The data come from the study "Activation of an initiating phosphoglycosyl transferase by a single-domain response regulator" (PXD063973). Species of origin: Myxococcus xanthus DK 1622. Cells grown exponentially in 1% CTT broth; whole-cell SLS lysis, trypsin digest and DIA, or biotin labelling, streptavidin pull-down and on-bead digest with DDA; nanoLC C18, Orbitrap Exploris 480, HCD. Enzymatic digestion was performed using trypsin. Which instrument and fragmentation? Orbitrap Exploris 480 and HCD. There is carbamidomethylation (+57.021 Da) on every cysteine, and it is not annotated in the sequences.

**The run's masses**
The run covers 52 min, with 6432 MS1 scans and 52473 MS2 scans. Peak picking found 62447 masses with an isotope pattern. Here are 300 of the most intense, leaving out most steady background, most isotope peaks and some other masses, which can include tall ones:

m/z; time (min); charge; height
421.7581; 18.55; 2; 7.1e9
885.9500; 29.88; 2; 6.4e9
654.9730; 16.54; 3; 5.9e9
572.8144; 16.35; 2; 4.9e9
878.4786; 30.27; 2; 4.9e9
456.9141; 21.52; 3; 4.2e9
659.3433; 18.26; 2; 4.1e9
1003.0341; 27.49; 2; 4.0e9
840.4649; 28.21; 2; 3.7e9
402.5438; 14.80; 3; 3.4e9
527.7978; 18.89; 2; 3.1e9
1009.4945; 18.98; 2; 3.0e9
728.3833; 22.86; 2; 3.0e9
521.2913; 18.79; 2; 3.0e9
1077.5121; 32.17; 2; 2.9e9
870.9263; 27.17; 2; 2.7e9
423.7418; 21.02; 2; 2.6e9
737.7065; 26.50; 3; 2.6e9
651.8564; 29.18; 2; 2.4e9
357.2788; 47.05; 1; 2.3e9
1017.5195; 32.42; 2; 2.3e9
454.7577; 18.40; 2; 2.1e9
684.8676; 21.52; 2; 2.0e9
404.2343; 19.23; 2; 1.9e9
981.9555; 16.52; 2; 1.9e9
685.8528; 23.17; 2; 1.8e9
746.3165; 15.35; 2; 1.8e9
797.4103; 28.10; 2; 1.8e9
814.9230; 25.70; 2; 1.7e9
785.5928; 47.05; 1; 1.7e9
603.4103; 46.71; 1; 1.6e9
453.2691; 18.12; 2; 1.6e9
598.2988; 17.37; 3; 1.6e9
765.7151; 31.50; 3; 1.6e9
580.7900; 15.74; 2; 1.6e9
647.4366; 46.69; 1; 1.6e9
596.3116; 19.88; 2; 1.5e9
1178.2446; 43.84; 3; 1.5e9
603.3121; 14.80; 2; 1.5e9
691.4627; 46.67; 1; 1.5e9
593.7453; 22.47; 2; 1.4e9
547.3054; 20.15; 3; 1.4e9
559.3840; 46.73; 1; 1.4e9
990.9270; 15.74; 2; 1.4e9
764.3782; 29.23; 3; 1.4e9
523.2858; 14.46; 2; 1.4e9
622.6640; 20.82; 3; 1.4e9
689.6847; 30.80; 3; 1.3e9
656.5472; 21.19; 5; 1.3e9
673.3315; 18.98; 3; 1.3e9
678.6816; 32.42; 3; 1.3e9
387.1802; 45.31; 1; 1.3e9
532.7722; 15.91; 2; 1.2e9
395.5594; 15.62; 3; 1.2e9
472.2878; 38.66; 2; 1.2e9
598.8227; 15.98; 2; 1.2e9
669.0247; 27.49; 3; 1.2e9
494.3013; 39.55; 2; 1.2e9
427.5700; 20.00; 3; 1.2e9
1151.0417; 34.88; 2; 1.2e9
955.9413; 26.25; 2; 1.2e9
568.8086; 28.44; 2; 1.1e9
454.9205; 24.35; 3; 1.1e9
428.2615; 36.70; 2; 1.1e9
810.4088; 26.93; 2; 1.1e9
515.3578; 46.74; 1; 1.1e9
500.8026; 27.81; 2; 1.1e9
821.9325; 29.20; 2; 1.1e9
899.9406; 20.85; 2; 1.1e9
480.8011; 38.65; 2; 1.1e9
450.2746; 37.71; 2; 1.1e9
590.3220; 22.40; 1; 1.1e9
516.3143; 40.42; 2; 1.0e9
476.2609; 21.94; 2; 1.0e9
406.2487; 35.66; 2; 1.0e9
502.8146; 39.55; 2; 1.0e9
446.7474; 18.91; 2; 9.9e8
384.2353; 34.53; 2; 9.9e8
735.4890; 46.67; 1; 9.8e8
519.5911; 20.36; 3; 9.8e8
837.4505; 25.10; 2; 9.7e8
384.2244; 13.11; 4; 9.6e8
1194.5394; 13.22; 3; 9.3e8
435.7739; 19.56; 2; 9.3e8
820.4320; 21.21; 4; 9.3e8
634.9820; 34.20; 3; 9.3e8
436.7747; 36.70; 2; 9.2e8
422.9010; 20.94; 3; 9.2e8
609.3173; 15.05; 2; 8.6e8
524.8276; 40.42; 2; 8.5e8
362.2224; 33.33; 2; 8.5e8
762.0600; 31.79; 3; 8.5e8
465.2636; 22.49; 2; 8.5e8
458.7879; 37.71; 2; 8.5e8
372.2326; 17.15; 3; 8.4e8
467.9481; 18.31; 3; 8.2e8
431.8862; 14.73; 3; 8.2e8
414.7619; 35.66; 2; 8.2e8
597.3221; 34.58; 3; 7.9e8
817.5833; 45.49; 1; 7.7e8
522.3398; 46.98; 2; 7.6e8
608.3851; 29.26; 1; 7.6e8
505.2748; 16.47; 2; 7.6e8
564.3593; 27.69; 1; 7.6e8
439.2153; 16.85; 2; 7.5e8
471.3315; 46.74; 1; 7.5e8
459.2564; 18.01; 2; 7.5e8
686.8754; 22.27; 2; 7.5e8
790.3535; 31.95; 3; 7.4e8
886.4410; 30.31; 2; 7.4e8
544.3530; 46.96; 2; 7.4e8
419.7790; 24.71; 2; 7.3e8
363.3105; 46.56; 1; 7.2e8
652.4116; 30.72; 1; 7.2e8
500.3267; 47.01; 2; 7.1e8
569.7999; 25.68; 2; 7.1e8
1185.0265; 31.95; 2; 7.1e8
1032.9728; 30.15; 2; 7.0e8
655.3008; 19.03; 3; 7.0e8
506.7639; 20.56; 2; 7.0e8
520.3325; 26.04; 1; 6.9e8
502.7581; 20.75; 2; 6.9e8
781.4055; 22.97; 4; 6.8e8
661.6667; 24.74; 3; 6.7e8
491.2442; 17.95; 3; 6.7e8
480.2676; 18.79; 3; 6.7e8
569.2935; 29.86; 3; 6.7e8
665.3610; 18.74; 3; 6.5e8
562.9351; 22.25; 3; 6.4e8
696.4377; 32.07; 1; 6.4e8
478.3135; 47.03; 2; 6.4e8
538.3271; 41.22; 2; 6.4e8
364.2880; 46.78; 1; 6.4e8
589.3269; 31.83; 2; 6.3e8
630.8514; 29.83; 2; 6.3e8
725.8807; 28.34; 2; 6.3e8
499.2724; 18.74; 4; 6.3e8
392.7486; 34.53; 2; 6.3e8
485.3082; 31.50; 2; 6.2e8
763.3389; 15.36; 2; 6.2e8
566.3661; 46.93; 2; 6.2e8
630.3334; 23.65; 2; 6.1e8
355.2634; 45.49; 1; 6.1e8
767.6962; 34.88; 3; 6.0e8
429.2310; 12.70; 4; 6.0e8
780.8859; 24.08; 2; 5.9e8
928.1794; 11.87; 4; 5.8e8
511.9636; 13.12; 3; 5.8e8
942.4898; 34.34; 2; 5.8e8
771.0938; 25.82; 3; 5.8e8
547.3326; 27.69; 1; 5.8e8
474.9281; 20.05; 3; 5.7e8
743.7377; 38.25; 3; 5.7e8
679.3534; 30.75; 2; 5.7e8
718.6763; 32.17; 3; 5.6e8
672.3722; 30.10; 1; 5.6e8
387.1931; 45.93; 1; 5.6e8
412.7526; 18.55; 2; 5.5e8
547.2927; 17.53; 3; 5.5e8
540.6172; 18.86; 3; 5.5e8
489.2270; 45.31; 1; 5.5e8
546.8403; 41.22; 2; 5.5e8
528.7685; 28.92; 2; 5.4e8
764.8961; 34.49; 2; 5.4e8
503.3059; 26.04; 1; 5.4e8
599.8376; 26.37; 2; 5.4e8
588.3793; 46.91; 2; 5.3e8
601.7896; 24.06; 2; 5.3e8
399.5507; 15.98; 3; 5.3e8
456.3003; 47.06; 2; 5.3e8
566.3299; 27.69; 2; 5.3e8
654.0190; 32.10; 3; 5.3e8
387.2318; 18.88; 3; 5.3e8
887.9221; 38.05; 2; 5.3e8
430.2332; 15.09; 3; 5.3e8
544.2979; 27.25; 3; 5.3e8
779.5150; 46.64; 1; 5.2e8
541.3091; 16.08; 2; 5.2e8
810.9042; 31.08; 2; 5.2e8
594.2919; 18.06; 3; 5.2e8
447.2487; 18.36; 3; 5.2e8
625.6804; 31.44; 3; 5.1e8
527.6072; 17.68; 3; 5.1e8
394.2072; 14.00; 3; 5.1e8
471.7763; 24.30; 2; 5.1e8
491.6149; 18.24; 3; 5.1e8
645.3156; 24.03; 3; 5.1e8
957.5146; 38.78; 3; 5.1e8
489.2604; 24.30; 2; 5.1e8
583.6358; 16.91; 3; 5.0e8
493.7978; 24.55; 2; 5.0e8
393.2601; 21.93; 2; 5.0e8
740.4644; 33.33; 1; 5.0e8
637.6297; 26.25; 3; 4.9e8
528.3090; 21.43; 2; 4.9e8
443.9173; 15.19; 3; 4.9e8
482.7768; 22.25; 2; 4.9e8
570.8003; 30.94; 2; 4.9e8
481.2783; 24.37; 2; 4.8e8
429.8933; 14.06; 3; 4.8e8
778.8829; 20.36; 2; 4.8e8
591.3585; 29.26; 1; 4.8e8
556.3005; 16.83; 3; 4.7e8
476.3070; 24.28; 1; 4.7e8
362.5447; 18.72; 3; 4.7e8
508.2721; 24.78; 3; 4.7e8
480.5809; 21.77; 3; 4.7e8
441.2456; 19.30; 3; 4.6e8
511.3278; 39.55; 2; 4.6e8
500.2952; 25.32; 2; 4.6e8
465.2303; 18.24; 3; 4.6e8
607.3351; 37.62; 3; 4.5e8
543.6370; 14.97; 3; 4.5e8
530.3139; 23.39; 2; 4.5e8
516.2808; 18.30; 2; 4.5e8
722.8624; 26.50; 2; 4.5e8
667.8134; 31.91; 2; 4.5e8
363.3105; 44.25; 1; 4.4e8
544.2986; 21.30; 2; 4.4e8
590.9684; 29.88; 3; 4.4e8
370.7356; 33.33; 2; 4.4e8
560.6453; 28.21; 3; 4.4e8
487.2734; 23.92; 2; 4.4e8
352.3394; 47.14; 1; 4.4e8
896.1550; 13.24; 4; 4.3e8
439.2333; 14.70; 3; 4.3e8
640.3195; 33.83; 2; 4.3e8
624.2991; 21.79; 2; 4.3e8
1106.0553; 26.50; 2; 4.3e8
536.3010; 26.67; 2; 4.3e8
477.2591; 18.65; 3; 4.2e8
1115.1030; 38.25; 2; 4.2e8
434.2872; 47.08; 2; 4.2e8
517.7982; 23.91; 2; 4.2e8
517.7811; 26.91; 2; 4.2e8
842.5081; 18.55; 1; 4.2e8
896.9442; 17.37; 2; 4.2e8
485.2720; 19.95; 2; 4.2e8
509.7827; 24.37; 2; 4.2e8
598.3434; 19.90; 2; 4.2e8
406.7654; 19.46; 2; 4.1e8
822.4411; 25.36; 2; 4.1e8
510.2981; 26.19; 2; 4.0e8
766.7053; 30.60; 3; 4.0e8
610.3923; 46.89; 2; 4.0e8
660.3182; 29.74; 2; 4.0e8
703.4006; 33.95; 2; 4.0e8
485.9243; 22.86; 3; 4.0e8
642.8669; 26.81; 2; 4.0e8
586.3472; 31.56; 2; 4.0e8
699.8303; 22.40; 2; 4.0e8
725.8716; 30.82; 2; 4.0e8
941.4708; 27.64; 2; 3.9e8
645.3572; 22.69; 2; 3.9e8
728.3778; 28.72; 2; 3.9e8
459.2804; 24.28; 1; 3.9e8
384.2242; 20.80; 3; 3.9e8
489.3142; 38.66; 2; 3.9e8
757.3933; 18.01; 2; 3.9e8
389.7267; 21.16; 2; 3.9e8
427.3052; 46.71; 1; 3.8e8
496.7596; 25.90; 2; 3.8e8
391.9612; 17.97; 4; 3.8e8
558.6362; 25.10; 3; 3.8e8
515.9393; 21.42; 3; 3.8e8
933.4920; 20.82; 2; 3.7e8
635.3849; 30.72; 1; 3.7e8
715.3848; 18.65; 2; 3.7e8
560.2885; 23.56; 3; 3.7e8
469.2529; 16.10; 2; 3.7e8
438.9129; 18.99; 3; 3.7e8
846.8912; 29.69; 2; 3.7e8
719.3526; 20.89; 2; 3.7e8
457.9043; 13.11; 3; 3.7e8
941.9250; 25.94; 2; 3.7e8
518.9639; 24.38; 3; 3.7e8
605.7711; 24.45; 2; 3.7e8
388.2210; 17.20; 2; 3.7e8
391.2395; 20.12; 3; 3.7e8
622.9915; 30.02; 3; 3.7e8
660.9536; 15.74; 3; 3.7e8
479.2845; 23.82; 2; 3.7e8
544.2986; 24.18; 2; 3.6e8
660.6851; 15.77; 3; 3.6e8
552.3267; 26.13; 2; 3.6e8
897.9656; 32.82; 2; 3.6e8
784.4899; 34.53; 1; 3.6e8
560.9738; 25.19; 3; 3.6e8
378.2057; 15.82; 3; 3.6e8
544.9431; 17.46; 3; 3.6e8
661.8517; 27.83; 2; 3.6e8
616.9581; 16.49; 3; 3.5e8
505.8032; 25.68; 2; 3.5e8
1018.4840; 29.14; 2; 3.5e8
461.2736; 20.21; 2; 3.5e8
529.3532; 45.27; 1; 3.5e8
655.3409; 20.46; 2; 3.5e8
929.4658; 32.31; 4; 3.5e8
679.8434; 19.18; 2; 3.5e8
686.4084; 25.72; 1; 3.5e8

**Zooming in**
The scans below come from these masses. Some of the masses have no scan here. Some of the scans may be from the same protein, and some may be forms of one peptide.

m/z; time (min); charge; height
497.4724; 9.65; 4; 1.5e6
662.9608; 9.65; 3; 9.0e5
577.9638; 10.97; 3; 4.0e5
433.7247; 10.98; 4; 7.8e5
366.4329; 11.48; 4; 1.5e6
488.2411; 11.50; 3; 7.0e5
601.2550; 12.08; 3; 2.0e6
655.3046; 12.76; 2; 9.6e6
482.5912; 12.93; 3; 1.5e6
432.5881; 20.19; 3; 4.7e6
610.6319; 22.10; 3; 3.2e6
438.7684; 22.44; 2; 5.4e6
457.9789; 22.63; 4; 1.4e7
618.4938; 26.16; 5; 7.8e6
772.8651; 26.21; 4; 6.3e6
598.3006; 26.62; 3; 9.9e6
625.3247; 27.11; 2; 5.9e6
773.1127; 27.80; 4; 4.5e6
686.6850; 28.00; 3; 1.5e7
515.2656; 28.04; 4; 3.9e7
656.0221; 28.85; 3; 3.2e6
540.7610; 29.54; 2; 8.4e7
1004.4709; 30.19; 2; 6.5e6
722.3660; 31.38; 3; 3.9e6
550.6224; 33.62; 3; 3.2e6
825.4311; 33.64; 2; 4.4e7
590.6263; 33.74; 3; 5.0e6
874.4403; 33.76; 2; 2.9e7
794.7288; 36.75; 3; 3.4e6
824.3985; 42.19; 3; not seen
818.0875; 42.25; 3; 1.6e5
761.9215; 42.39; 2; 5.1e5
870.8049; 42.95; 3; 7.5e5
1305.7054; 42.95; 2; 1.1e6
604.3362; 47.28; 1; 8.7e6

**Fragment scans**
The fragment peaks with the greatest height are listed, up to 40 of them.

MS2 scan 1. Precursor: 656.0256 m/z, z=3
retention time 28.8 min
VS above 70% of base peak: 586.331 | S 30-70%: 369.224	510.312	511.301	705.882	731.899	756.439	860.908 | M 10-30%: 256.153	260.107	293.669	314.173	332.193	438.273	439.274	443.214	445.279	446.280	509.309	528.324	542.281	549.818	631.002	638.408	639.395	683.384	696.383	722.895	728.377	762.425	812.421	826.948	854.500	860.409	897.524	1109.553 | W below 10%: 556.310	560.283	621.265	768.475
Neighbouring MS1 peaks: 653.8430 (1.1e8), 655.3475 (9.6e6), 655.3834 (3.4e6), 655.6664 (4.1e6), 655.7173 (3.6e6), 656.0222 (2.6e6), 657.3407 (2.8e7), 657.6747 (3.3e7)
Rank 1: AEIEIVGEEVEGTLKPPR
Match confidence: 0.90
Also possible: none found
Source protein: Helicase HerA central domain-containing protein (MXAN_4539, Q1D3R6)
Fragment matches: [(314.173, "b(3)"), (369.224, "y(3)"), (443.214, "b(4)"), (705.882, "y(13)^2+"), (762.425, "y(14)^2+"), (768.475, "y(7)"), (826.948, "y(15)^2+"), (897.524, "y(8)")]

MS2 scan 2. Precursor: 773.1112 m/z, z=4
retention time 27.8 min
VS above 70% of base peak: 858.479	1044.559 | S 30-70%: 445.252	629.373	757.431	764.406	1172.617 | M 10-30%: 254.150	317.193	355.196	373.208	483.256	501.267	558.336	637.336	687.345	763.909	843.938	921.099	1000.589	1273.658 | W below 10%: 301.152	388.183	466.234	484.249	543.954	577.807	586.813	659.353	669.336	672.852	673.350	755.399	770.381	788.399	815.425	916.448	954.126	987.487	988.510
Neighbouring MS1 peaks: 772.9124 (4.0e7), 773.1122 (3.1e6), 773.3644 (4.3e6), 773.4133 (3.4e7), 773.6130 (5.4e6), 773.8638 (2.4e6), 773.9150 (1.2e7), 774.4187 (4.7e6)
Rank 1: NN(deam)VNCTAHAGEAYGPESISQAIHNLGAHR
Match confidence: 0.20
Also possible: NNVN(deam)CTAHAGEAYGPESISQAIHNLGAHR (confidence 0.15); N(deam)NVNCTAHAGEAYGPESISQAIHNLGAHR (confidence 0.10); another sequence or form (confidence 0.55)
The site of the modification is ambiguous.
Source protein: adenosine deaminase (BHS09_07510, A0AAE6FXB9), if the peptide is right
Fragment matches (first sequence): [(301.152, "a(3)"), (543.954, "y(15)^3+"), (815.425, "y(15)^2+"), (843.938, "y(16)^2+"), (921.099, "y(26)^3+"), (954.126, "y(27)^3+")]

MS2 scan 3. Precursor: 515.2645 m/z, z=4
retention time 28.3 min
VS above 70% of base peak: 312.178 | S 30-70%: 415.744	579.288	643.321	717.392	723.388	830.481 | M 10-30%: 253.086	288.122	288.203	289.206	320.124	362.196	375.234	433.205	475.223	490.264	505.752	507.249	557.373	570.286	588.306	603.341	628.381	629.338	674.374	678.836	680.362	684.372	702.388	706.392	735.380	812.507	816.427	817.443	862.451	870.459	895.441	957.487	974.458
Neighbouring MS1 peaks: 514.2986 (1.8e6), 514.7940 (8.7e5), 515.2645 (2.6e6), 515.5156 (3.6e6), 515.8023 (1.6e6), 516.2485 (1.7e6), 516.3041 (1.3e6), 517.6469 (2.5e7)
Rank 1: GVIGFDLAGAEASFPAKDHR
Match confidence: 0.90
Also possible: none found
Source protein: adenosine deaminase (BHS09_07510, A0AAE6FXB9)
Fragment matches: [(288.122, "int. EAS"), (312.178, "y(2)"), (320.124, "int. GFD"), (362.196, "y(6)^2+"), (433.205, "int. IGFD"), (570.286, "y(10)-H2O^2+"), (579.288, "y(10)^2+"), (643.321, "y(12)^2+"), (678.836, "y(13)^2+"), (684.372, "b(7)-H2O"), (702.388, "b(7)"), (723.388, "y(6)"), (735.380, "y(14)^2+"), (816.427, "b(17)^2+"), (870.459, "y(7)"), (957.487, "y(8)")]

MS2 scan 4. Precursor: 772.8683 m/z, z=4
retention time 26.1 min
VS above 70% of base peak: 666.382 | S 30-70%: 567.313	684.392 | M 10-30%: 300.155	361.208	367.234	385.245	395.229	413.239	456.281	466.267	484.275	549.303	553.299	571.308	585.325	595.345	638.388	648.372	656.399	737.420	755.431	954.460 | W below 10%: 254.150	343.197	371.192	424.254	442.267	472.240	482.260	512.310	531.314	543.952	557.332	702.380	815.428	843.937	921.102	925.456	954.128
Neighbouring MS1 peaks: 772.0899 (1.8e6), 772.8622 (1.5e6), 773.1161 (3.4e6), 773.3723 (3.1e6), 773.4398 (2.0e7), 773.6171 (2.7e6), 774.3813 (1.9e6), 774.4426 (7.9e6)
Rank 1: NNVNCTAHAGEAYGPESISQAIHNLGAHR
Match confidence: 0.60
Also possible: another sequence or form (confidence 0.40)
Source protein: adenosine deaminase (BHS09_07510, A0AAE6FXB9), if the peptide is right
Fragment matches: [(543.952, "y(15)^3+"), (702.380, "y(13)^2+"), (815.428, "y(15)^2+"), (843.937, "y(16)^2+"), (921.102, "y(26)^3+"), (954.128, "y(27)^3+"), (954.460, "y(27)^3+ isotope")]

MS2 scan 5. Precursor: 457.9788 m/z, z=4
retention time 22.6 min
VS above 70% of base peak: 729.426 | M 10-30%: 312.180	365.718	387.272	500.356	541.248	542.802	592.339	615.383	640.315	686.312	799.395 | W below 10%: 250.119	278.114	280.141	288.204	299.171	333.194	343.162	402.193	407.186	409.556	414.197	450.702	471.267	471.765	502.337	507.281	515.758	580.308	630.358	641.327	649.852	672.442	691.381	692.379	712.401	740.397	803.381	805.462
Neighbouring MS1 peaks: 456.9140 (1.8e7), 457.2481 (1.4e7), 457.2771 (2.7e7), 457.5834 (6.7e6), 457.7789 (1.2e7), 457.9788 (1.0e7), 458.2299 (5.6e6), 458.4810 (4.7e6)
Rank 1: LREDGDLLNYVNDHR
Match confidence: 0.90
Also possible: none found
Source protein: adenosine deaminase (BHS09_07510, A0AAE6FXB9)
Fragment matches: [(312.180, "y(2)"), (402.193, "y(6)^2+"), (450.702, "y(7)-NH3^2+"), (515.758, "y(8)^2+"), (541.248, "y(4)"), (640.315, "y(5)"), (686.312, "b(6)"), (799.395, "b(7)"), (803.381, "y(6)")]
Probably co-isolated: AINDIVLR (2+), giving y(2) 288.204, b(3) 299.171, y(3) 387.272, b(4) 414.197, y(4) 500.356, y(5) 615.383, y(6) 729.426

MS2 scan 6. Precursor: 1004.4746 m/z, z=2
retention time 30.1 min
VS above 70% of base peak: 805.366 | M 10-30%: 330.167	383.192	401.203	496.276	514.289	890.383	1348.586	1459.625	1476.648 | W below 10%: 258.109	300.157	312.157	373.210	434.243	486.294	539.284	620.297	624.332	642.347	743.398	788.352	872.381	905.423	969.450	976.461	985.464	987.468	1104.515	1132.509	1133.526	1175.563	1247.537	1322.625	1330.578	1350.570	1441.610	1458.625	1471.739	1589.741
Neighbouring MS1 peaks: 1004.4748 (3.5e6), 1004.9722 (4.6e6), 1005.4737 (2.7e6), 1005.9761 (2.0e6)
Rank 1: EQVESLFAQADGLAEGESK
Match confidence: 0.90
Also possible: none found
Source protein: Uncharacterized protein (MXAN_1392, Q1DCH4)
Fragment matches: [(258.109, "b(2)"), (905.423, "y(9)"), (976.461, "y(10)"), (1104.515, "y(11)"), (1175.563, "y(12)"), (1322.625, "y(13)")]

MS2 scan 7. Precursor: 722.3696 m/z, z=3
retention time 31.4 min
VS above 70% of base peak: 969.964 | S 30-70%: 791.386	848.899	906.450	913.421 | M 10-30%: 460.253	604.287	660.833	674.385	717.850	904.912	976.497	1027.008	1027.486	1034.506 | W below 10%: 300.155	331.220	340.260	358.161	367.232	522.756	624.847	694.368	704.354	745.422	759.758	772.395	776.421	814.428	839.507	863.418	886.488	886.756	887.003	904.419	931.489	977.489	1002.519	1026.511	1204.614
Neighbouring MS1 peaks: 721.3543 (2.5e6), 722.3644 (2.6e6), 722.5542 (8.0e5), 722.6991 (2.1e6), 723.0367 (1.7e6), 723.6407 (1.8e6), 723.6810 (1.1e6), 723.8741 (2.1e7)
Rank 1: LLLEDFNIYPQTEEERR
Match confidence: 0.99
Also possible: none found
Source protein: Helicase HerA central domain-containing protein (MXAN_4539, Q1D3R6)
Fragment matches: [(331.220, "y(2)"), (340.260, "b(3)"), (358.161, "int. LED"), (522.756, "y(8)^2+"), (604.287, "y(9)^2+"), (660.833, "y(10)^2+"), (717.850, "y(11)^2+"), (791.386, "y(12)^2+"), (848.899, "y(13)^2+"), (904.419, "y(14)-H2O^2+"), (904.912, "y(14)-NH3^2+"), (913.421, "y(14)^2+"), (969.964, "y(15)^2+"), (1026.511, "y(16)^2+"), (1027.008, "y(16)^2+ isotope"), (1027.486, "y(8)-NH3")]

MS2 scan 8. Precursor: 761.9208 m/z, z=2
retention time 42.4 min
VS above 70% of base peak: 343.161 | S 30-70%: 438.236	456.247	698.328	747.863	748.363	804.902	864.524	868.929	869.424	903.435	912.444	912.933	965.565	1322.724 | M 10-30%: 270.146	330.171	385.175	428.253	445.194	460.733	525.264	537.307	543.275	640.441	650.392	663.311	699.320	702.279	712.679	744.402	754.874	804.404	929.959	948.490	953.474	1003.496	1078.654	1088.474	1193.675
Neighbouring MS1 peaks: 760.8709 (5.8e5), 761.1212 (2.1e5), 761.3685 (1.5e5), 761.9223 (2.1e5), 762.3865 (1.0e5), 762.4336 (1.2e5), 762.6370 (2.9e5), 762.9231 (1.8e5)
Rank 1: SLEDLTTILVSGFK
Match confidence: 0.99
Also possible: none found
Source protein: adenosine deaminase (BHS09_07510, A0AAE6FXB9)
Fragment matches: [(330.171, "b(3)"), (438.236, "y(4)"), (445.194, "b(4)"), (537.307, "y(5)"), (650.392, "y(6)"), (864.524, "y(8)"), (965.565, "y(9)"), (1078.654, "y(10)"), (1193.675, "y(11)"), (1322.724, "y(12)")]

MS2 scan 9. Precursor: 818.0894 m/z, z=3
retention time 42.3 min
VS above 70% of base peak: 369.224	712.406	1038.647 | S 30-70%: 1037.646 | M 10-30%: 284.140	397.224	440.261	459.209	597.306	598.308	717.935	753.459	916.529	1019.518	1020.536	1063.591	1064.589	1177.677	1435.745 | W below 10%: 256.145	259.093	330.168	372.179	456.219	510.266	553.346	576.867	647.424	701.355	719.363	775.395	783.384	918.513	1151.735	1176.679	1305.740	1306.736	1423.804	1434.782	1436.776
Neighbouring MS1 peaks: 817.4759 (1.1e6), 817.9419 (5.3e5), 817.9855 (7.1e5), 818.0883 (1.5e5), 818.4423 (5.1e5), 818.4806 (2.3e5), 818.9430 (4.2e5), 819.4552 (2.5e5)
Rank 1: no confident match
Part of the spectrum fits: TVEELFYSLLAPPR (2+), giving b(3) 330.168, y(3) 369.224, y(4) 440.261, b(4) 459.209, y(5) 553.346, b(6) 719.363, y(7) 753.459, y(8) 916.529, y(9) 1063.591, y(10) 1176.679

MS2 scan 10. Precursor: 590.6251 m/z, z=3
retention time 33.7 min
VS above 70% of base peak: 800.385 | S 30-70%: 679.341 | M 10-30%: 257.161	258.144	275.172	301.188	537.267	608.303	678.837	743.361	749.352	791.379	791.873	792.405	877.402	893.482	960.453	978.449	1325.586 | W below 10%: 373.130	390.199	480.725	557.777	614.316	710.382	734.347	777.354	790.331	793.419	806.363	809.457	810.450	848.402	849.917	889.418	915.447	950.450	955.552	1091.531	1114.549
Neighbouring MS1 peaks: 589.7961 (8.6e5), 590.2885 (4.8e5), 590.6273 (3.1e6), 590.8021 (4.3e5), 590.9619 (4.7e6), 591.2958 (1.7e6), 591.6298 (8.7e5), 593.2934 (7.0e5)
Rank 1: unknown

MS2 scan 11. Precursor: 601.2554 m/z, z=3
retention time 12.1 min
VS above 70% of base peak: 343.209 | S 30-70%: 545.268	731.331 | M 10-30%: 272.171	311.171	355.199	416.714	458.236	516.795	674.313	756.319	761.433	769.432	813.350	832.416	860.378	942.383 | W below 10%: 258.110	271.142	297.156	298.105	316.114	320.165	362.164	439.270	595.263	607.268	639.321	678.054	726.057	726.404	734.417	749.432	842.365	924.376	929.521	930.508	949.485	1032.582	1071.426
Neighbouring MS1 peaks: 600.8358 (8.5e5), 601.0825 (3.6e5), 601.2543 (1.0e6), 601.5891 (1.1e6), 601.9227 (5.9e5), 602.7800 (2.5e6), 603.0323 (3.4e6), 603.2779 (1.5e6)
Rank 1: DGYKYEGEEGESDPAR
Match confidence: 0.99
Also possible: none found
Source protein: 1,4-dihydroxy-2-naphthoyl-CoA synthase (menB, Q1D7L6)
Fragment matches: [(298.105, "int. EGE-H2O"), (316.114, "int. EGE"), (343.209, "y(3)"), (458.236, "y(4)"), (545.268, "y(5)"), (674.313, "y(6)"), (731.331, "y(7)"), (756.319, "b(6)"), (842.365, "y(8)-H2O"), (860.378, "y(8)"), (924.376, "b(8)-H2O"), (942.383, "b(8)"), (1071.426, "b(9)")]

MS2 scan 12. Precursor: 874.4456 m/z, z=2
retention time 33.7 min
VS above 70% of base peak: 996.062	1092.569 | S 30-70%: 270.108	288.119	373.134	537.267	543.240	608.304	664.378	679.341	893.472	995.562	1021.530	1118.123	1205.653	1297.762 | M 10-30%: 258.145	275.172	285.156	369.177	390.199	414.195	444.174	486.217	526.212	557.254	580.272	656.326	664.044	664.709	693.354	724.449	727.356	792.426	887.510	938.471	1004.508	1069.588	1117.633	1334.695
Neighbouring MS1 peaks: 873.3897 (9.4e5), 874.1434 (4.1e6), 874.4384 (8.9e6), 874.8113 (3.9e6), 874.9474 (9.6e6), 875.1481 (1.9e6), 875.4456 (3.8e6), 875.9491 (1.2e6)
Rank 1: AVNEEIAQTLAAFDQK
Match confidence: 0.99
Also possible: none found
Source protein: adenosine deaminase (BHS09_07510, A0AAE6FXB9)
Fragment matches: [(258.145, "y(2)-NH3"), (275.172, "y(2)"), (285.156, "b(3)"), (373.134, "int. NEE"), (390.199, "y(3)"), (414.195, "b(4)"), (486.217, "int. NEEI"), (526.212, "b(5)-NH3"), (537.267, "y(4)"), (543.240, "b(5)"), (608.304, "y(5)"), (656.326, "b(6)"), (679.341, "y(6)"), (727.356, "b(7)"), (792.426, "y(7)"), (893.472, "y(8)"), (1004.508, "y(9)-NH3"), (1021.530, "y(9)"), (1092.569, "y(10)"), (1205.653, "y(11)"), (1334.695, "y(12)")]

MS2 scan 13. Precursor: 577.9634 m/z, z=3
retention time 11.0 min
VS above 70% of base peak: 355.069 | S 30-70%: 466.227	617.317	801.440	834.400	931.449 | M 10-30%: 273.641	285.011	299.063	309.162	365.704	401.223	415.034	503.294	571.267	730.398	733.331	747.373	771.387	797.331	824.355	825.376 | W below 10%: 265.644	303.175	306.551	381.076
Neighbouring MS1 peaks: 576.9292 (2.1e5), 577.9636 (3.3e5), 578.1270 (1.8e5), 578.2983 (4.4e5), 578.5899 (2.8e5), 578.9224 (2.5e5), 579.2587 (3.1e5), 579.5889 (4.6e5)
Rank 1: VTHAHALAPSEDTVQR
Match confidence: 0.99
Also possible: none found
Source protein: Tetratricopeptide repeat protein (MXAN_6419, Q1CYI0)
Fragment matches: [(273.641, "b(5)^2+"), (303.175, "y(2)"), (309.162, "b(6)^2+"), (365.704, "b(7)^2+"), (401.223, "b(8)^2+"), (466.227, "y(8)^2+"), (503.294, "y(4)"), (617.317, "b(6)"), (730.398, "b(7)"), (747.373, "y(6)"), (801.440, "b(8)"), (834.400, "y(7)"), (931.449, "y(8)")]

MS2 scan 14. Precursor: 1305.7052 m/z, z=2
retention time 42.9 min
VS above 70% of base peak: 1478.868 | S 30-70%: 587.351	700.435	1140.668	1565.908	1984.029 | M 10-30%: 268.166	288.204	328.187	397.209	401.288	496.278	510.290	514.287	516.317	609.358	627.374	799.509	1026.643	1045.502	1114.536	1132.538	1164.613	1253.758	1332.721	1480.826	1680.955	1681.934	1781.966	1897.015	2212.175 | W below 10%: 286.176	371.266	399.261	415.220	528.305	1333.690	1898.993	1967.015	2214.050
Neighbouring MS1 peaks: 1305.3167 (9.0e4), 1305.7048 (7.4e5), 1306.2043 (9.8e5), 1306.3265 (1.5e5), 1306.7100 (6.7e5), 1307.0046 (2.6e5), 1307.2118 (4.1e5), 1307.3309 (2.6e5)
Rank 1: VSVIDLSDTDSPQLNNLVIADILR
Match confidence: 0.99
Also possible: none found
Source protein: Helicase HerA central domain-containing protein (MXAN_4539, Q1D3R6)
Fragment matches: [(268.166, "b(3)-H2O"), (286.176, "b(3)"), (288.204, "y(2)"), (328.187, "int. VID"), (371.266, "a(4)"), (399.261, "b(4)"), (401.288, "y(3)"), (415.220, "int. SVID"), (496.278, "b(5)-H2O"), (514.287, "b(5)"), (516.317, "y(4)"), (587.351, "y(5)"), (609.358, "b(6)-H2O"), (627.374, "b(6)"), (700.435, "y(6)"), (799.509, "y(7)"), (1026.643, "y(9)"), (1045.502, "b(10)"), (1114.536, "b(11)-H2O"), (1132.538, "b(11)"), (1140.668, "y(10)"), (1253.758, "y(11)"), (1478.868, "y(13)"), (1565.908, "y(14)"), (1680.955, "y(15)"), (1781.966, "y(16)"), (1897.015, "y(17)"), (1967.015, "y(18)-NH3"), (1984.029, "y(18)"), (2212.175, "y(20)")]

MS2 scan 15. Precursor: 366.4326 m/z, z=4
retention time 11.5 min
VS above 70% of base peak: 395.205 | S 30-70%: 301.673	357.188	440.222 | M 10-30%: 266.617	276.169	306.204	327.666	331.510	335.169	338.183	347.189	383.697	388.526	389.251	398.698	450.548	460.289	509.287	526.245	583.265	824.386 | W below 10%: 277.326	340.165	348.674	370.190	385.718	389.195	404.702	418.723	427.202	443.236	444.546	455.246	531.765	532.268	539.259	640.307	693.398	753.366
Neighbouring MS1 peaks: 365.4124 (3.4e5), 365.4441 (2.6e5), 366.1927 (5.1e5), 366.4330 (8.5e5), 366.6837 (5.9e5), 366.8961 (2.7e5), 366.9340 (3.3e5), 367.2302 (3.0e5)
Rank 1: LADTHKDVGMGYR
Match confidence: 0.99
Also possible: none found
Source protein: Uncharacterized protein (MXAN_1392, Q1DCH4)
Fragment matches: [(338.183, "y(2)"), (388.526, "y(10)^3+"), (395.205, "y(3)"), (450.548, "y(12)^3+"), (526.245, "y(4)"), (531.765, "y(9)^2+"), (532.268, "y(9)^2+ isotope"), (583.265, "y(5)")]

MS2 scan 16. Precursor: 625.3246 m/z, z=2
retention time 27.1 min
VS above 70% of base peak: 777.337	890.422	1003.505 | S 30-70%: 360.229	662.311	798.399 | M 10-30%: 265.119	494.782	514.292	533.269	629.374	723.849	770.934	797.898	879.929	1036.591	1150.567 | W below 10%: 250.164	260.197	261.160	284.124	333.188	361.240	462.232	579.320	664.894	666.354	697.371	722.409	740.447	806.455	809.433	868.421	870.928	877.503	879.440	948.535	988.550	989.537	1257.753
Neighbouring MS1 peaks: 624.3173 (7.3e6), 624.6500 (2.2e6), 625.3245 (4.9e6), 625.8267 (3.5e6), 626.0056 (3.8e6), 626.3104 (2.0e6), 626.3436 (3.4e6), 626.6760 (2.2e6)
Rank 1: VFLLDEAESAR
Match confidence: 0.99
Also possible: none found
Source protein: Helicase HerA central domain-containing protein (MXAN_4539, Q1D3R6)
Fragment matches: [(261.160, "int. FL"), (333.188, "y(3)"), (360.229, "b(3)"), (462.232, "y(4)"), (533.269, "y(5)"), (662.311, "y(6)"), (777.337, "y(7)"), (890.422, "y(8)"), (1003.505, "y(9)"), (1150.567, "y(10)")]

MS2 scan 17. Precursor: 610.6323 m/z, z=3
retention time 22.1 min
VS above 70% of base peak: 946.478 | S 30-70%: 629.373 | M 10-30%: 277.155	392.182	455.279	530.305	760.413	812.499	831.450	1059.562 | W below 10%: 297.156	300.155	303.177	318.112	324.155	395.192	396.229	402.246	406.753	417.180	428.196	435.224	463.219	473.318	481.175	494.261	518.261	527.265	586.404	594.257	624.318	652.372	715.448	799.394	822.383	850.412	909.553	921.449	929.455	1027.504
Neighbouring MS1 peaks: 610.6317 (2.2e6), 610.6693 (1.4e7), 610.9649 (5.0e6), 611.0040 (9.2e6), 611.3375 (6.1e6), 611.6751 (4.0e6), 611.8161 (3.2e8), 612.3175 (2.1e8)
Rank 1: unknown

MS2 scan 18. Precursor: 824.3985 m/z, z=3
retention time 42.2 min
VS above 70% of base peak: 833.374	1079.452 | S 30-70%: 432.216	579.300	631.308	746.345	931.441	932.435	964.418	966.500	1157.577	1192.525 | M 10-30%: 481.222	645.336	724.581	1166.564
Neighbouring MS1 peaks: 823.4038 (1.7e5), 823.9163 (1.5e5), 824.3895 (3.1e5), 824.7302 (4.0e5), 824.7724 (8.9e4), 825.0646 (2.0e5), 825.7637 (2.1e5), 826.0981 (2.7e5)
Rank 1: FSSLSPYALAEILDMSDAQQER
Match confidence: 0.90
Also possible: none found
Source protein: Helicase HerA central domain-containing protein (MXAN_4539, Q1D3R6)
Fragment matches: [(432.216, "y(3)"), (631.308, "y(5)"), (746.345, "y(6)"), (833.374, "y(7)"), (964.418, "y(8)"), (966.500, "b(9)"), (1079.452, "y(9)"), (1166.564, "b(11)"), (1192.525, "y(10)")]

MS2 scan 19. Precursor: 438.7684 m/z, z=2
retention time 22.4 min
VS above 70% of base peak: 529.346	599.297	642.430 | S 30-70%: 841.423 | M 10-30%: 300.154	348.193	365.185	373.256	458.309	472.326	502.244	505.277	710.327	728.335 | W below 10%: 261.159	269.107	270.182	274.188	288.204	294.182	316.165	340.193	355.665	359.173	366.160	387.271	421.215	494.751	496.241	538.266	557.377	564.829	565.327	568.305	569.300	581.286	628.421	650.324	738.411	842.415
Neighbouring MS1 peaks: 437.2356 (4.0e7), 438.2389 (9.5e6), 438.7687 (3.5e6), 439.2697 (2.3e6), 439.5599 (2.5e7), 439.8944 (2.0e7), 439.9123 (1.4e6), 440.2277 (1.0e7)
Rank 1: AYLGVVVR
Match confidence: 0.99
Also possible: none found
Source protein: Helicase HerA central domain-containing protein (MXAN_4539, Q1D3R6)
Fragment matches: [(270.182, "int. LGV"), (274.188, "y(2)"), (348.193, "b(3)"), (373.256, "y(3)"), (472.326, "y(4)"), (529.346, "y(5)"), (642.430, "y(6)")]
Probably co-isolated: AAVSFLEPHMSK (3+), giving y(3) 365.185, y(4) 502.244, y(5) 599.297, y(7) 841.423

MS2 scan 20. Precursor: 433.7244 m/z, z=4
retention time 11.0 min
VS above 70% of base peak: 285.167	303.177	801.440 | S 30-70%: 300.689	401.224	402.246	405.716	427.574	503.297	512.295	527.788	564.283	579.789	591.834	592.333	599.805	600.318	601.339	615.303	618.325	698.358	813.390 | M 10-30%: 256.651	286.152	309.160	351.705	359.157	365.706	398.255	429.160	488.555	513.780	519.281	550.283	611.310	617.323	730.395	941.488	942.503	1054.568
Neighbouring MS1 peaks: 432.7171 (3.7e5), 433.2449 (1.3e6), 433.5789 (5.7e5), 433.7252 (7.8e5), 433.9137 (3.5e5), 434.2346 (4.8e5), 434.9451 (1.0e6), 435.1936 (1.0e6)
The same neutral mass as scan 13, at another charge and at about the same time. Shared peaks include scan 13's b(6), b(6)^2+, b(7)^2+, b(8), b(8)^2+, y(2) and y(4).
Rank 1: VTHAHALAPSEDTVQR
Match confidence: 0.90
Also possible: none found
Source protein: Tetratricopeptide repeat protein (MXAN_6419, Q1CYI0)
Fragment matches: [(285.167, "y(2)-H2O"), (286.152, "y(2)-NH3"), (303.177, "y(2)"), (309.160, "b(6)^2+"), (365.706, "b(7)^2+"), (401.224, "b(8)^2+"), (402.246, "y(3)"), (503.297, "y(4)"), (600.318, "y(5)-H2O"), (615.303, "b(12)^2+"), (617.323, "b(6)"), (618.325, "y(5)"), (801.440, "b(8)")]

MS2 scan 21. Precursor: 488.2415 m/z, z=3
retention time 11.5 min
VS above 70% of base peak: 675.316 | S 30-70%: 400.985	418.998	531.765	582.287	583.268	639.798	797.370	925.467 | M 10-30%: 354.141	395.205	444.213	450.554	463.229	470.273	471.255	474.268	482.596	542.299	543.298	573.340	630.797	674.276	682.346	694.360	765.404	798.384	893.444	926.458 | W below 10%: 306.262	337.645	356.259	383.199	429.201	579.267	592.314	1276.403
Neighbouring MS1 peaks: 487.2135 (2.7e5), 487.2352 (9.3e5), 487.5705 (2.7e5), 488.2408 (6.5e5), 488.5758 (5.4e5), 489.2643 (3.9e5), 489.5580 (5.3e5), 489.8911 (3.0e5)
Same neutral mass as scan 15, at another charge and at about the same time. The peaks in common include that scan's y(3), y(5) and y(9)^2+.
Rank 1: LADTHKDVGMGYR
Match confidence: 0.99
Also possible: none found
Source protein: Uncharacterized protein (MXAN_1392, Q1DCH4)
Fragment matches: [(354.141, "int. DTH"), (383.199, "b(4)-H2O"), (395.205, "y(3)"), (463.229, "y(8)^2+"), (531.765, "y(9)^2+"), (582.287, "y(10)^2+"), (583.268, "y(5)"), (630.797, "y(11)-H2O^2+"), (639.798, "y(11)^2+"), (675.316, "y(12)^2+"), (682.346, "y(6)"), (797.370, "y(7)"), (925.467, "y(8)")]

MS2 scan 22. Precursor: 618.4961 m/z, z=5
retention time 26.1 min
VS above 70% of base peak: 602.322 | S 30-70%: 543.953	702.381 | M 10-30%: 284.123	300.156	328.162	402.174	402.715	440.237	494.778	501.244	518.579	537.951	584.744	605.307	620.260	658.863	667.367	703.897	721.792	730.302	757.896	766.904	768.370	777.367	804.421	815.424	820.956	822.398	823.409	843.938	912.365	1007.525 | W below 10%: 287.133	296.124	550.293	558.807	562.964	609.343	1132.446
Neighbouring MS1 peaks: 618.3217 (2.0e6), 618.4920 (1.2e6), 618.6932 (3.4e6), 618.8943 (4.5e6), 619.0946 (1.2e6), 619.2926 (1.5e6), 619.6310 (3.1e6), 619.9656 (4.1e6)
Rank 1: NNVNCTAHAGEAYGPESISQAIHNLGAHR
Match confidence: 0.99
Also possible: none found
Source protein: adenosine deaminase (BHS09_07510, A0AAE6FXB9)
Fragment matches: [(284.123, "int. GPE"), (287.133, "int. SQA"), (328.162, "b(3)"), (402.715, "y(7)^2+"), (440.237, "y(4)"), (494.778, "y(9)^2+"), (543.953, "y(15)^3+"), (550.293, "y(10)-NH3^2+"), (558.807, "y(10)^2+"), (562.964, "y(16)^3+"), (584.744, "b(11)^2+"), (602.322, "y(11)^2+"), (620.260, "b(12)^2+"), (658.863, "y(12)^2+"), (667.367, "y(6)"), (702.381, "y(13)^2+"), (721.792, "b(14)-NH3^2+"), (730.302, "b(14)^2+"), (757.896, "y(14)-H2O^2+"), (766.904, "y(14)^2+"), (804.421, "y(7)"), (815.424, "y(15)^2+"), (843.938, "y(16)^2+")]

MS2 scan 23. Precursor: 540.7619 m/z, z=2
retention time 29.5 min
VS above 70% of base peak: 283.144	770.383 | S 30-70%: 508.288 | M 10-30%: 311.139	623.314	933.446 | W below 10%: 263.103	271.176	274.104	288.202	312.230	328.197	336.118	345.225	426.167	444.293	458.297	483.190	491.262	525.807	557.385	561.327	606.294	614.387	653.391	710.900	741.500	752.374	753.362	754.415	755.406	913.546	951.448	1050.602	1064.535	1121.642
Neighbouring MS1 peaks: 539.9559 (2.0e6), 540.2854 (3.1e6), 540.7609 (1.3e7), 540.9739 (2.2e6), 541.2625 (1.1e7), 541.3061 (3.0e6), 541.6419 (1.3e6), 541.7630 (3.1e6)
Rank 1: FYFDYGLR
Match confidence: 0.99
Also possible: none found
Source protein: adenosine deaminase (BHS09_07510, A0AAE6FXB9)
Fragment matches: [(263.103, "int. FD"), (271.176, "y(2)-NH3"), (283.144, "a(2)"), (288.202, "y(2)"), (311.139, "b(2)"), (328.197, "y(3)-NH3"), (336.118, "int. DYG"), (345.225, "y(3)"), (426.167, "int. YFD"), (483.190, "int. FDYG"), (491.262, "y(4)-NH3"), (508.288, "y(4)"), (606.294, "y(5)-NH3"), (623.314, "y(5)"), (752.374, "y(6)-H2O"), (753.362, "y(6)-NH3"), (770.383, "y(6)"), (933.446, "y(7)")]
Probably co-isolated: LSDALAHGDAILGVIR (3+), giving y(4) 444.293, y(7) 741.500, y(9) 913.546, b(10) 951.448, y(10) 1050.602, b(11) 1064.535, y(11) 1121.642

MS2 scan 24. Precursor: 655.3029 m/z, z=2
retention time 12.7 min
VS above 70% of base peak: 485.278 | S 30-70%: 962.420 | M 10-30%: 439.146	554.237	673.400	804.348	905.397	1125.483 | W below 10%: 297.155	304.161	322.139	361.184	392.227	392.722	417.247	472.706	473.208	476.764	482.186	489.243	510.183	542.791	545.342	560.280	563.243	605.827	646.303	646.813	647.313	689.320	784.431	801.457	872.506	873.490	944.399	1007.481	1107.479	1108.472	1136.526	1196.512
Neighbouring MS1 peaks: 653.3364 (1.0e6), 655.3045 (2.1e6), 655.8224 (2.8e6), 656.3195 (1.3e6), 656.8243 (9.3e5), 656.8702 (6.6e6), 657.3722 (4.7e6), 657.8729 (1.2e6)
Rank 1: LAYGTDEAQEGR
Match confidence: 0.99
Also possible: none found
Source protein: 1,4-dihydroxy-2-naphthoyl-CoA synthase (menB, Q1D7L6)
Fragment matches: [(322.139, "int. YGT"), (361.184, "y(3)"), (472.706, "y(9)-H2O^2+"), (473.208, "y(9)-H2O^2+ isotope"), (489.243, "y(4)"), (554.237, "y(10)-H2O^2+"), (560.280, "y(5)"), (563.243, "y(10)^2+"), (646.303, "p-H2O^2+"), (689.320, "y(6)"), (804.348, "y(7)"), (905.397, "y(8)"), (944.399, "y(9)-H2O"), (962.420, "y(9)"), (1107.479, "y(10)-H2O"), (1125.483, "y(10)"), (1196.512, "y(11)")]

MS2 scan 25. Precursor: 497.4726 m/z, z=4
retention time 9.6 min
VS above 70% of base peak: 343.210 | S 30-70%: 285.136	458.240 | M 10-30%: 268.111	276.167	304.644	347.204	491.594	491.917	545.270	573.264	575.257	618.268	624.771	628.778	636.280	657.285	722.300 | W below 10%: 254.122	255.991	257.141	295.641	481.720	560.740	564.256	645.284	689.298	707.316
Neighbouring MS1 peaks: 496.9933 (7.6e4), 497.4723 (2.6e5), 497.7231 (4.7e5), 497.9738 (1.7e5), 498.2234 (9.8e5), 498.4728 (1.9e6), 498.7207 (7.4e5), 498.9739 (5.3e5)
Relative to scan 11, the neutral mass is about 185.12 Da heavier. Recurring here: that scan's y(3), y(4) and y(5).
Rank 1: GKDGYKYEGEEGESDPAR
Match confidence: 0.90
Also possible: none found
Source protein: 1,4-dihydroxy-2-naphthoyl-CoA synthase (menB, Q1D7L6)
Fragment matches: [(343.210, "y(3)"), (458.240, "y(4)"), (545.270, "y(5)"), (564.256, "b(10)^2+"), (628.778, "b(11)^2+"), (657.285, "b(12)^2+")]

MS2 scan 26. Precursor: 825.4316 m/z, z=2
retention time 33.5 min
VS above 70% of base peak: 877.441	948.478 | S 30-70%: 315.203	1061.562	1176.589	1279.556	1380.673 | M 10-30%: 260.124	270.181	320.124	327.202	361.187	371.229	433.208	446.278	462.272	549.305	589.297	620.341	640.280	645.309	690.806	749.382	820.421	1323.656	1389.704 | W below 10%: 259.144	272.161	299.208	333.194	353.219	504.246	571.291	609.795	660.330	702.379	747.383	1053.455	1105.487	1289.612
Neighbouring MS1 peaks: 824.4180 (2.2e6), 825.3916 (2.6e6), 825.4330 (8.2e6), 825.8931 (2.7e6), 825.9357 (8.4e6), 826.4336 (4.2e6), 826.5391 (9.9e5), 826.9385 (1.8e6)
Compared with scan 3, this peptide measures about 408.18 Da lighter. Recurring here: scan 3's b(7). Moved by the same mass: that scan's y(6) to 315.203 (y(3) here), y(7) to 462.272 (y(4) here), y(8) to 549.305 (y(5) here).
Rank 1: GVIGFDLAGAEASFPAK
Match confidence: 0.99
Also possible: none found
Source protein: adenosine deaminase (BHS09_07510, A0AAE6FXB9)
Fragment matches: [(270.181, "b(3)"), (299.208, "a(4)"), (315.203, "y(3)"), (320.124, "int. GFD"), (327.202, "b(4)"), (433.208, "int. IGFD"), (462.272, "y(4)"), (549.305, "y(5)"), (571.291, "b(6)-H2O"), (589.297, "b(6)"), (620.341, "y(6)"), (702.379, "b(7)"), (747.383, "y(15)^2+"), (749.382, "y(7)"), (820.421, "y(8)"), (877.441, "y(9)"), (948.478, "y(10)"), (1061.562, "y(11)"), (1176.589, "y(12)"), (1323.656, "y(13)"), (1380.673, "y(14)")]

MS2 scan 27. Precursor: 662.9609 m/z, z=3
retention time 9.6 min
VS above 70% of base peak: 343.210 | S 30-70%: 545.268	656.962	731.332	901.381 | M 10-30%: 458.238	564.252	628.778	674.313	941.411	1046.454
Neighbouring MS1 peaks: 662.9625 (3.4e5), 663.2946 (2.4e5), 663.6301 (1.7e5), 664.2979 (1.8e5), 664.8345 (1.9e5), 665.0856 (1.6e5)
The same neutral mass as scan 25, in a different charge state and at about the same time. Shared peaks include that scan's b(10)^2+, b(11)^2+, y(3), y(4) and y(5).
Rank 1: GKDGYKYEGEEGESDPAR
Match confidence: 0.90
Also possible: none found
Source protein: 1,4-dihydroxy-2-naphthoyl-CoA synthase (menB, Q1D7L6)
Fragment matches: [(343.210, "y(3)"), (458.238, "y(4)"), (545.268, "y(5)"), (564.252, "b(10)^2+"), (628.778, "b(11)^2+"), (656.962, "p-H2O^3+"), (674.313, "y(6)"), (731.332, "y(7)"), (901.381, "y(16)^2+")]

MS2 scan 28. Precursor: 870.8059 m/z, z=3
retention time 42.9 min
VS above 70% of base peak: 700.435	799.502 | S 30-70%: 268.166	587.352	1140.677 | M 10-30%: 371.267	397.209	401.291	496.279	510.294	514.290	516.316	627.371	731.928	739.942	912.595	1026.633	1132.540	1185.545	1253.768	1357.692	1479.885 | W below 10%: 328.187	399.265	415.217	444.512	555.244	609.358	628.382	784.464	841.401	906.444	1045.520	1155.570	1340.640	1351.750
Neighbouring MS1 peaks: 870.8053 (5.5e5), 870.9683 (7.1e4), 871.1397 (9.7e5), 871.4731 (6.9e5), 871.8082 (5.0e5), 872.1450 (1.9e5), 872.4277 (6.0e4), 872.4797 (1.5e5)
The same neutral mass as scan 14, in a different charge state and at about the same time. The peaks in common include that scan's y(3), y(4), y(5), y(6), y(7), y(9), y(10) and y(11).
Rank 1: VSVIDLSDTDSPQLNNLVIADILR
Match confidence: 0.99
Also possible: none found
Source protein: Helicase HerA central domain-containing protein (MXAN_4539, Q1D3R6)
Fragment matches: [(268.166, "b(3)-H2O"), (328.187, "int. VID"), (371.267, "a(4)"), (399.265, "b(4)"), (401.291, "y(3)"), (496.279, "b(5)-H2O"), (514.290, "b(5)"), (516.316, "y(4)"), (587.352, "y(5)"), (609.358, "b(6)-H2O"), (627.371, "b(6)"), (700.435, "y(6)"), (739.942, "y(13)^2+"), (799.502, "y(7)"), (912.595, "y(8)"), (1026.633, "y(9)"), (1045.520, "b(10)"), (1132.540, "b(11)"), (1140.677, "y(10)"), (1253.768, "y(11)"), (1340.640, "b(13)-NH3")]

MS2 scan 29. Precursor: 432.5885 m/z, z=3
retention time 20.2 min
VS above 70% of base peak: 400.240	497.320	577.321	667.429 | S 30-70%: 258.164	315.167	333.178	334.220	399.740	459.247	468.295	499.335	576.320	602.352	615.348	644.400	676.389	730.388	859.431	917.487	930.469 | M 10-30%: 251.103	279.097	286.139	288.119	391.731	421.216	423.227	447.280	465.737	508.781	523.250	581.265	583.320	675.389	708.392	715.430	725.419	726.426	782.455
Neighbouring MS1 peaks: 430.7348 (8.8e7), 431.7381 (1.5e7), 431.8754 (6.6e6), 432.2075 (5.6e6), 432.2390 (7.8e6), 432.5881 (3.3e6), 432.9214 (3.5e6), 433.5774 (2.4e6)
Rank 1: LMVAVDPAPVKR
Match confidence: 0.65
Also possible: another sequence or form (confidence 0.35)
Source protein: Helicase HerA central domain-containing protein (MXAN_4539, Q1D3R6), if the peptide is right
Fragment matches: [(334.220, "y(6)^2+"), (391.731, "y(7)^2+"), (499.335, "y(4)"), (583.320, "y(11)-NH3^2+"), (667.429, "y(6)"), (782.455, "y(7)")]

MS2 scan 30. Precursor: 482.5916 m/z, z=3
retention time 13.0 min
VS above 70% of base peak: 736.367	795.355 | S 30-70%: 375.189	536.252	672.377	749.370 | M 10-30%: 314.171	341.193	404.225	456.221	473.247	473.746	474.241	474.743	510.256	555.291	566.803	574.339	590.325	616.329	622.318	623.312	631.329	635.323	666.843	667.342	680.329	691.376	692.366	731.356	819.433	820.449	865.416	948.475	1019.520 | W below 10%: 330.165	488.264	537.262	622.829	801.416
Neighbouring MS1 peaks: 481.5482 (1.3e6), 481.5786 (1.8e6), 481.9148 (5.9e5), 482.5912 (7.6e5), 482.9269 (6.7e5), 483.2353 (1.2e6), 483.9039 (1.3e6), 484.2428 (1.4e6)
Rank 1: LAELAEQTGETKR
Match confidence: 0.99
Also possible: none found
Source protein: Tetratricopeptide repeat protein (MXAN_6419, Q1CYI0)
Fragment matches: [(314.171, "b(3)"), (474.743, "y(8)^2+"), (510.256, "y(9)^2+"), (566.803, "y(10)^2+"), (590.325, "y(5)"), (622.318, "y(11)-H2O^2+"), (631.329, "y(11)^2+"), (666.843, "y(12)^2+"), (667.342, "y(12)^2+ isotope"), (691.376, "y(6)"), (801.416, "y(7)-H2O"), (819.433, "y(7)"), (948.475, "y(8)"), (1019.520, "y(9)")]

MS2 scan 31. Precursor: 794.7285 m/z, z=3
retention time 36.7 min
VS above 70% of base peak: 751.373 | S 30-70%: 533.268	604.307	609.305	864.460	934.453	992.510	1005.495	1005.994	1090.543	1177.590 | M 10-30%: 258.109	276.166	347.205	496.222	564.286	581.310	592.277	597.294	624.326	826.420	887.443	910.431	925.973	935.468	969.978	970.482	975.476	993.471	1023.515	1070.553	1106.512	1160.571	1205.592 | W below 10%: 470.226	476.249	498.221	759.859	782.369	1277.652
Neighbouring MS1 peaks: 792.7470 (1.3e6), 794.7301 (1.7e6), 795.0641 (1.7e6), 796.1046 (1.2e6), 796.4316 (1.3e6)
Rank 1: YAFNLPDDGLVGQQLFAGEATR
Match confidence: 0.99
Also possible: none found
Source protein: 1,4-dihydroxy-2-naphthoyl-CoA synthase (menB, Q1D7L6)
Fragment matches: [(258.109, "int. AGE"), (276.166, "y(2)"), (347.205, "y(3)"), (476.249, "y(4)"), (496.222, "b(4)"), (498.221, "int. PDDGL"), (533.268, "y(5)"), (581.310, "a(5)"), (592.277, "b(5)-NH3"), (604.307, "y(6)"), (609.305, "b(5)"), (751.373, "y(7)"), (864.460, "y(8)"), (887.443, "y(17)^2+"), (935.468, "y(18)-NH3^2+"), (975.476, "y(9)-NH3"), (992.510, "y(9)"), (1106.512, "b(10)"), (1160.571, "y(11)-NH3"), (1177.590, "y(11)"), (1205.592, "b(11)")]

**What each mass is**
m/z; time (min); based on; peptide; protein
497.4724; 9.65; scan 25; GKDGYKYEGEEGESDPAR; menB
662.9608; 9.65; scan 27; GKDGYKYEGEEGESDPAR; menB
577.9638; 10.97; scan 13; VTHAHALAPSEDTVQR; Tetratricopeptide repeat protein (Q1CYI0)
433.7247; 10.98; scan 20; VTHAHALAPSEDTVQR; Tetratricopeptide repeat protein (Q1CYI0)
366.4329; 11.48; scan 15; LADTHKDVGMGYR; Uncharacterized protein (Q1DCH4)
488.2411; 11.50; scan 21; LADTHKDVGMGYR; Uncharacterized protein (Q1DCH4)
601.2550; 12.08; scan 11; DGYKYEGEEGESDPAR; menB
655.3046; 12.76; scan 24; LAYGTDEAQEGR; menB
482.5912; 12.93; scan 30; LAELAEQTGETKR; Tetratricopeptide repeat protein (Q1CYI0)
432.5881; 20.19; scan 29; LMVAVDPAPVKR (uncertain); Helicase HerA central domain-containing protein (Q1D3R6), if the peptide is right
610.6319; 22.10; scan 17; not assigned; -
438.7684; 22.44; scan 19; AYLGVVVR; Helicase HerA central domain-containing protein (Q1D3R6)
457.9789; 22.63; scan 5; LREDGDLLNYVNDHR; adenosine deaminase (A0AAE6FXB9)
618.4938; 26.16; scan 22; NNVNCTAHAGEAYGPESISQAIHNLGAHR; adenosine deaminase (A0AAE6FXB9)
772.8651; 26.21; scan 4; NNVNCTAHAGEAYGPESISQAIHNLGAHR (uncertain); adenosine deaminase (A0AAE6FXB9), if the peptide is right
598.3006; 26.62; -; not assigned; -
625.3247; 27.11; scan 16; VFLLDEAESAR; Helicase HerA central domain-containing protein (Q1D3R6)
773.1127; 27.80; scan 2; NN(deam)VNCTAHAGEAYGPESISQAIHNLGAHR (only a guess); adenosine deaminase (A0AAE6FXB9), if the peptide is right
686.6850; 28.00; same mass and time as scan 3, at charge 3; GVIGFDLAGAEASFPAKDHR; adenosine deaminase (A0AAE6FXB9)
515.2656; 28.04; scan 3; GVIGFDLAGAEASFPAKDHR; adenosine deaminase (A0AAE6FXB9)
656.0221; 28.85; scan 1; AEIEIVGEEVEGTLKPPR; Helicase HerA central domain-containing protein (Q1D3R6)
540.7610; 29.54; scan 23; FYFDYGLR; adenosine deaminase (A0AAE6FXB9)
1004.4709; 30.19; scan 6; EQVESLFAQADGLAEGESK; Uncharacterized protein (Q1DCH4)
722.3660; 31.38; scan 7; LLLEDFNIYPQTEEERR; Helicase HerA central domain-containing protein (Q1D3R6)
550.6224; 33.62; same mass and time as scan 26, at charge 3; GVIGFDLAGAEASFPAK; adenosine deaminase (A0AAE6FXB9)
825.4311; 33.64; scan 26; GVIGFDLAGAEASFPAK; adenosine deaminase (A0AAE6FXB9)
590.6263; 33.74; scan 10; not assigned; -
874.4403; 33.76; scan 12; AVNEEIAQTLAAFDQK; adenosine deaminase (A0AAE6FXB9)
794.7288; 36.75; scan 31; YAFNLPDDGLVGQQLFAGEATR; menB
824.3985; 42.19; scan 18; FSSLSPYALAEILDMSDAQQER; Helicase HerA central domain-containing protein (Q1D3R6)
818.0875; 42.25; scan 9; not assigned; -
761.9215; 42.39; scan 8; SLEDLTTILVSGFK; adenosine deaminase (A0AAE6FXB9)
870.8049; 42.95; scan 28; VSVIDLSDTDSPQLNNLVIADILR; Helicase HerA central domain-containing protein (Q1D3R6)
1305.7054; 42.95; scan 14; VSVIDLSDTDSPQLNNLVIADILR; Helicase HerA central domain-containing protein (Q1D3R6)
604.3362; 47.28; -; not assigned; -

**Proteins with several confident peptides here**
- Scans 1, 7, 14, 16, 18, 19 and 28: 6 peptides of Helicase HerA central domain-containing protein (MXAN_4539, Q1D3R6). These scans cover residues 193-200, 236-253, 262-272, 398-419, 429-445 and 583-606 of its 753 residues. Scan 29 may belong here too.
- Scans 3, 5, 8, 12, 22, 23 and 26: 7 peptides of adenosine deaminase (BHS09_07510, A0AAE6FXB9). These scans cover residues 196-215, 224-252, 259-273, 299-306, 335-348 and 363-378 of its 386 residues. Scans 2 and 4 may belong here too.
- Scans 6, 15 and 21: 2 peptides of Uncharacterized protein (MXAN_1392, Q1DCH4). These scans cover residues 7-25 and 35-47 of its 374 residues.
- Scans 11, 24, 25, 27 and 31: 4 peptides of 1,4-dihydroxy-2-naphthoyl-CoA synthase (menB, Q1D7L6). These scans cover residues 96-113 and 246-279 of its 297 residues.
- Scans 13, 20 and 30: 2 peptides of Tetratricopeptide repeat protein (MXAN_6419, Q1CYI0). These scans cover residues 1606-1618 and 1657-1672 of its 3182 residues.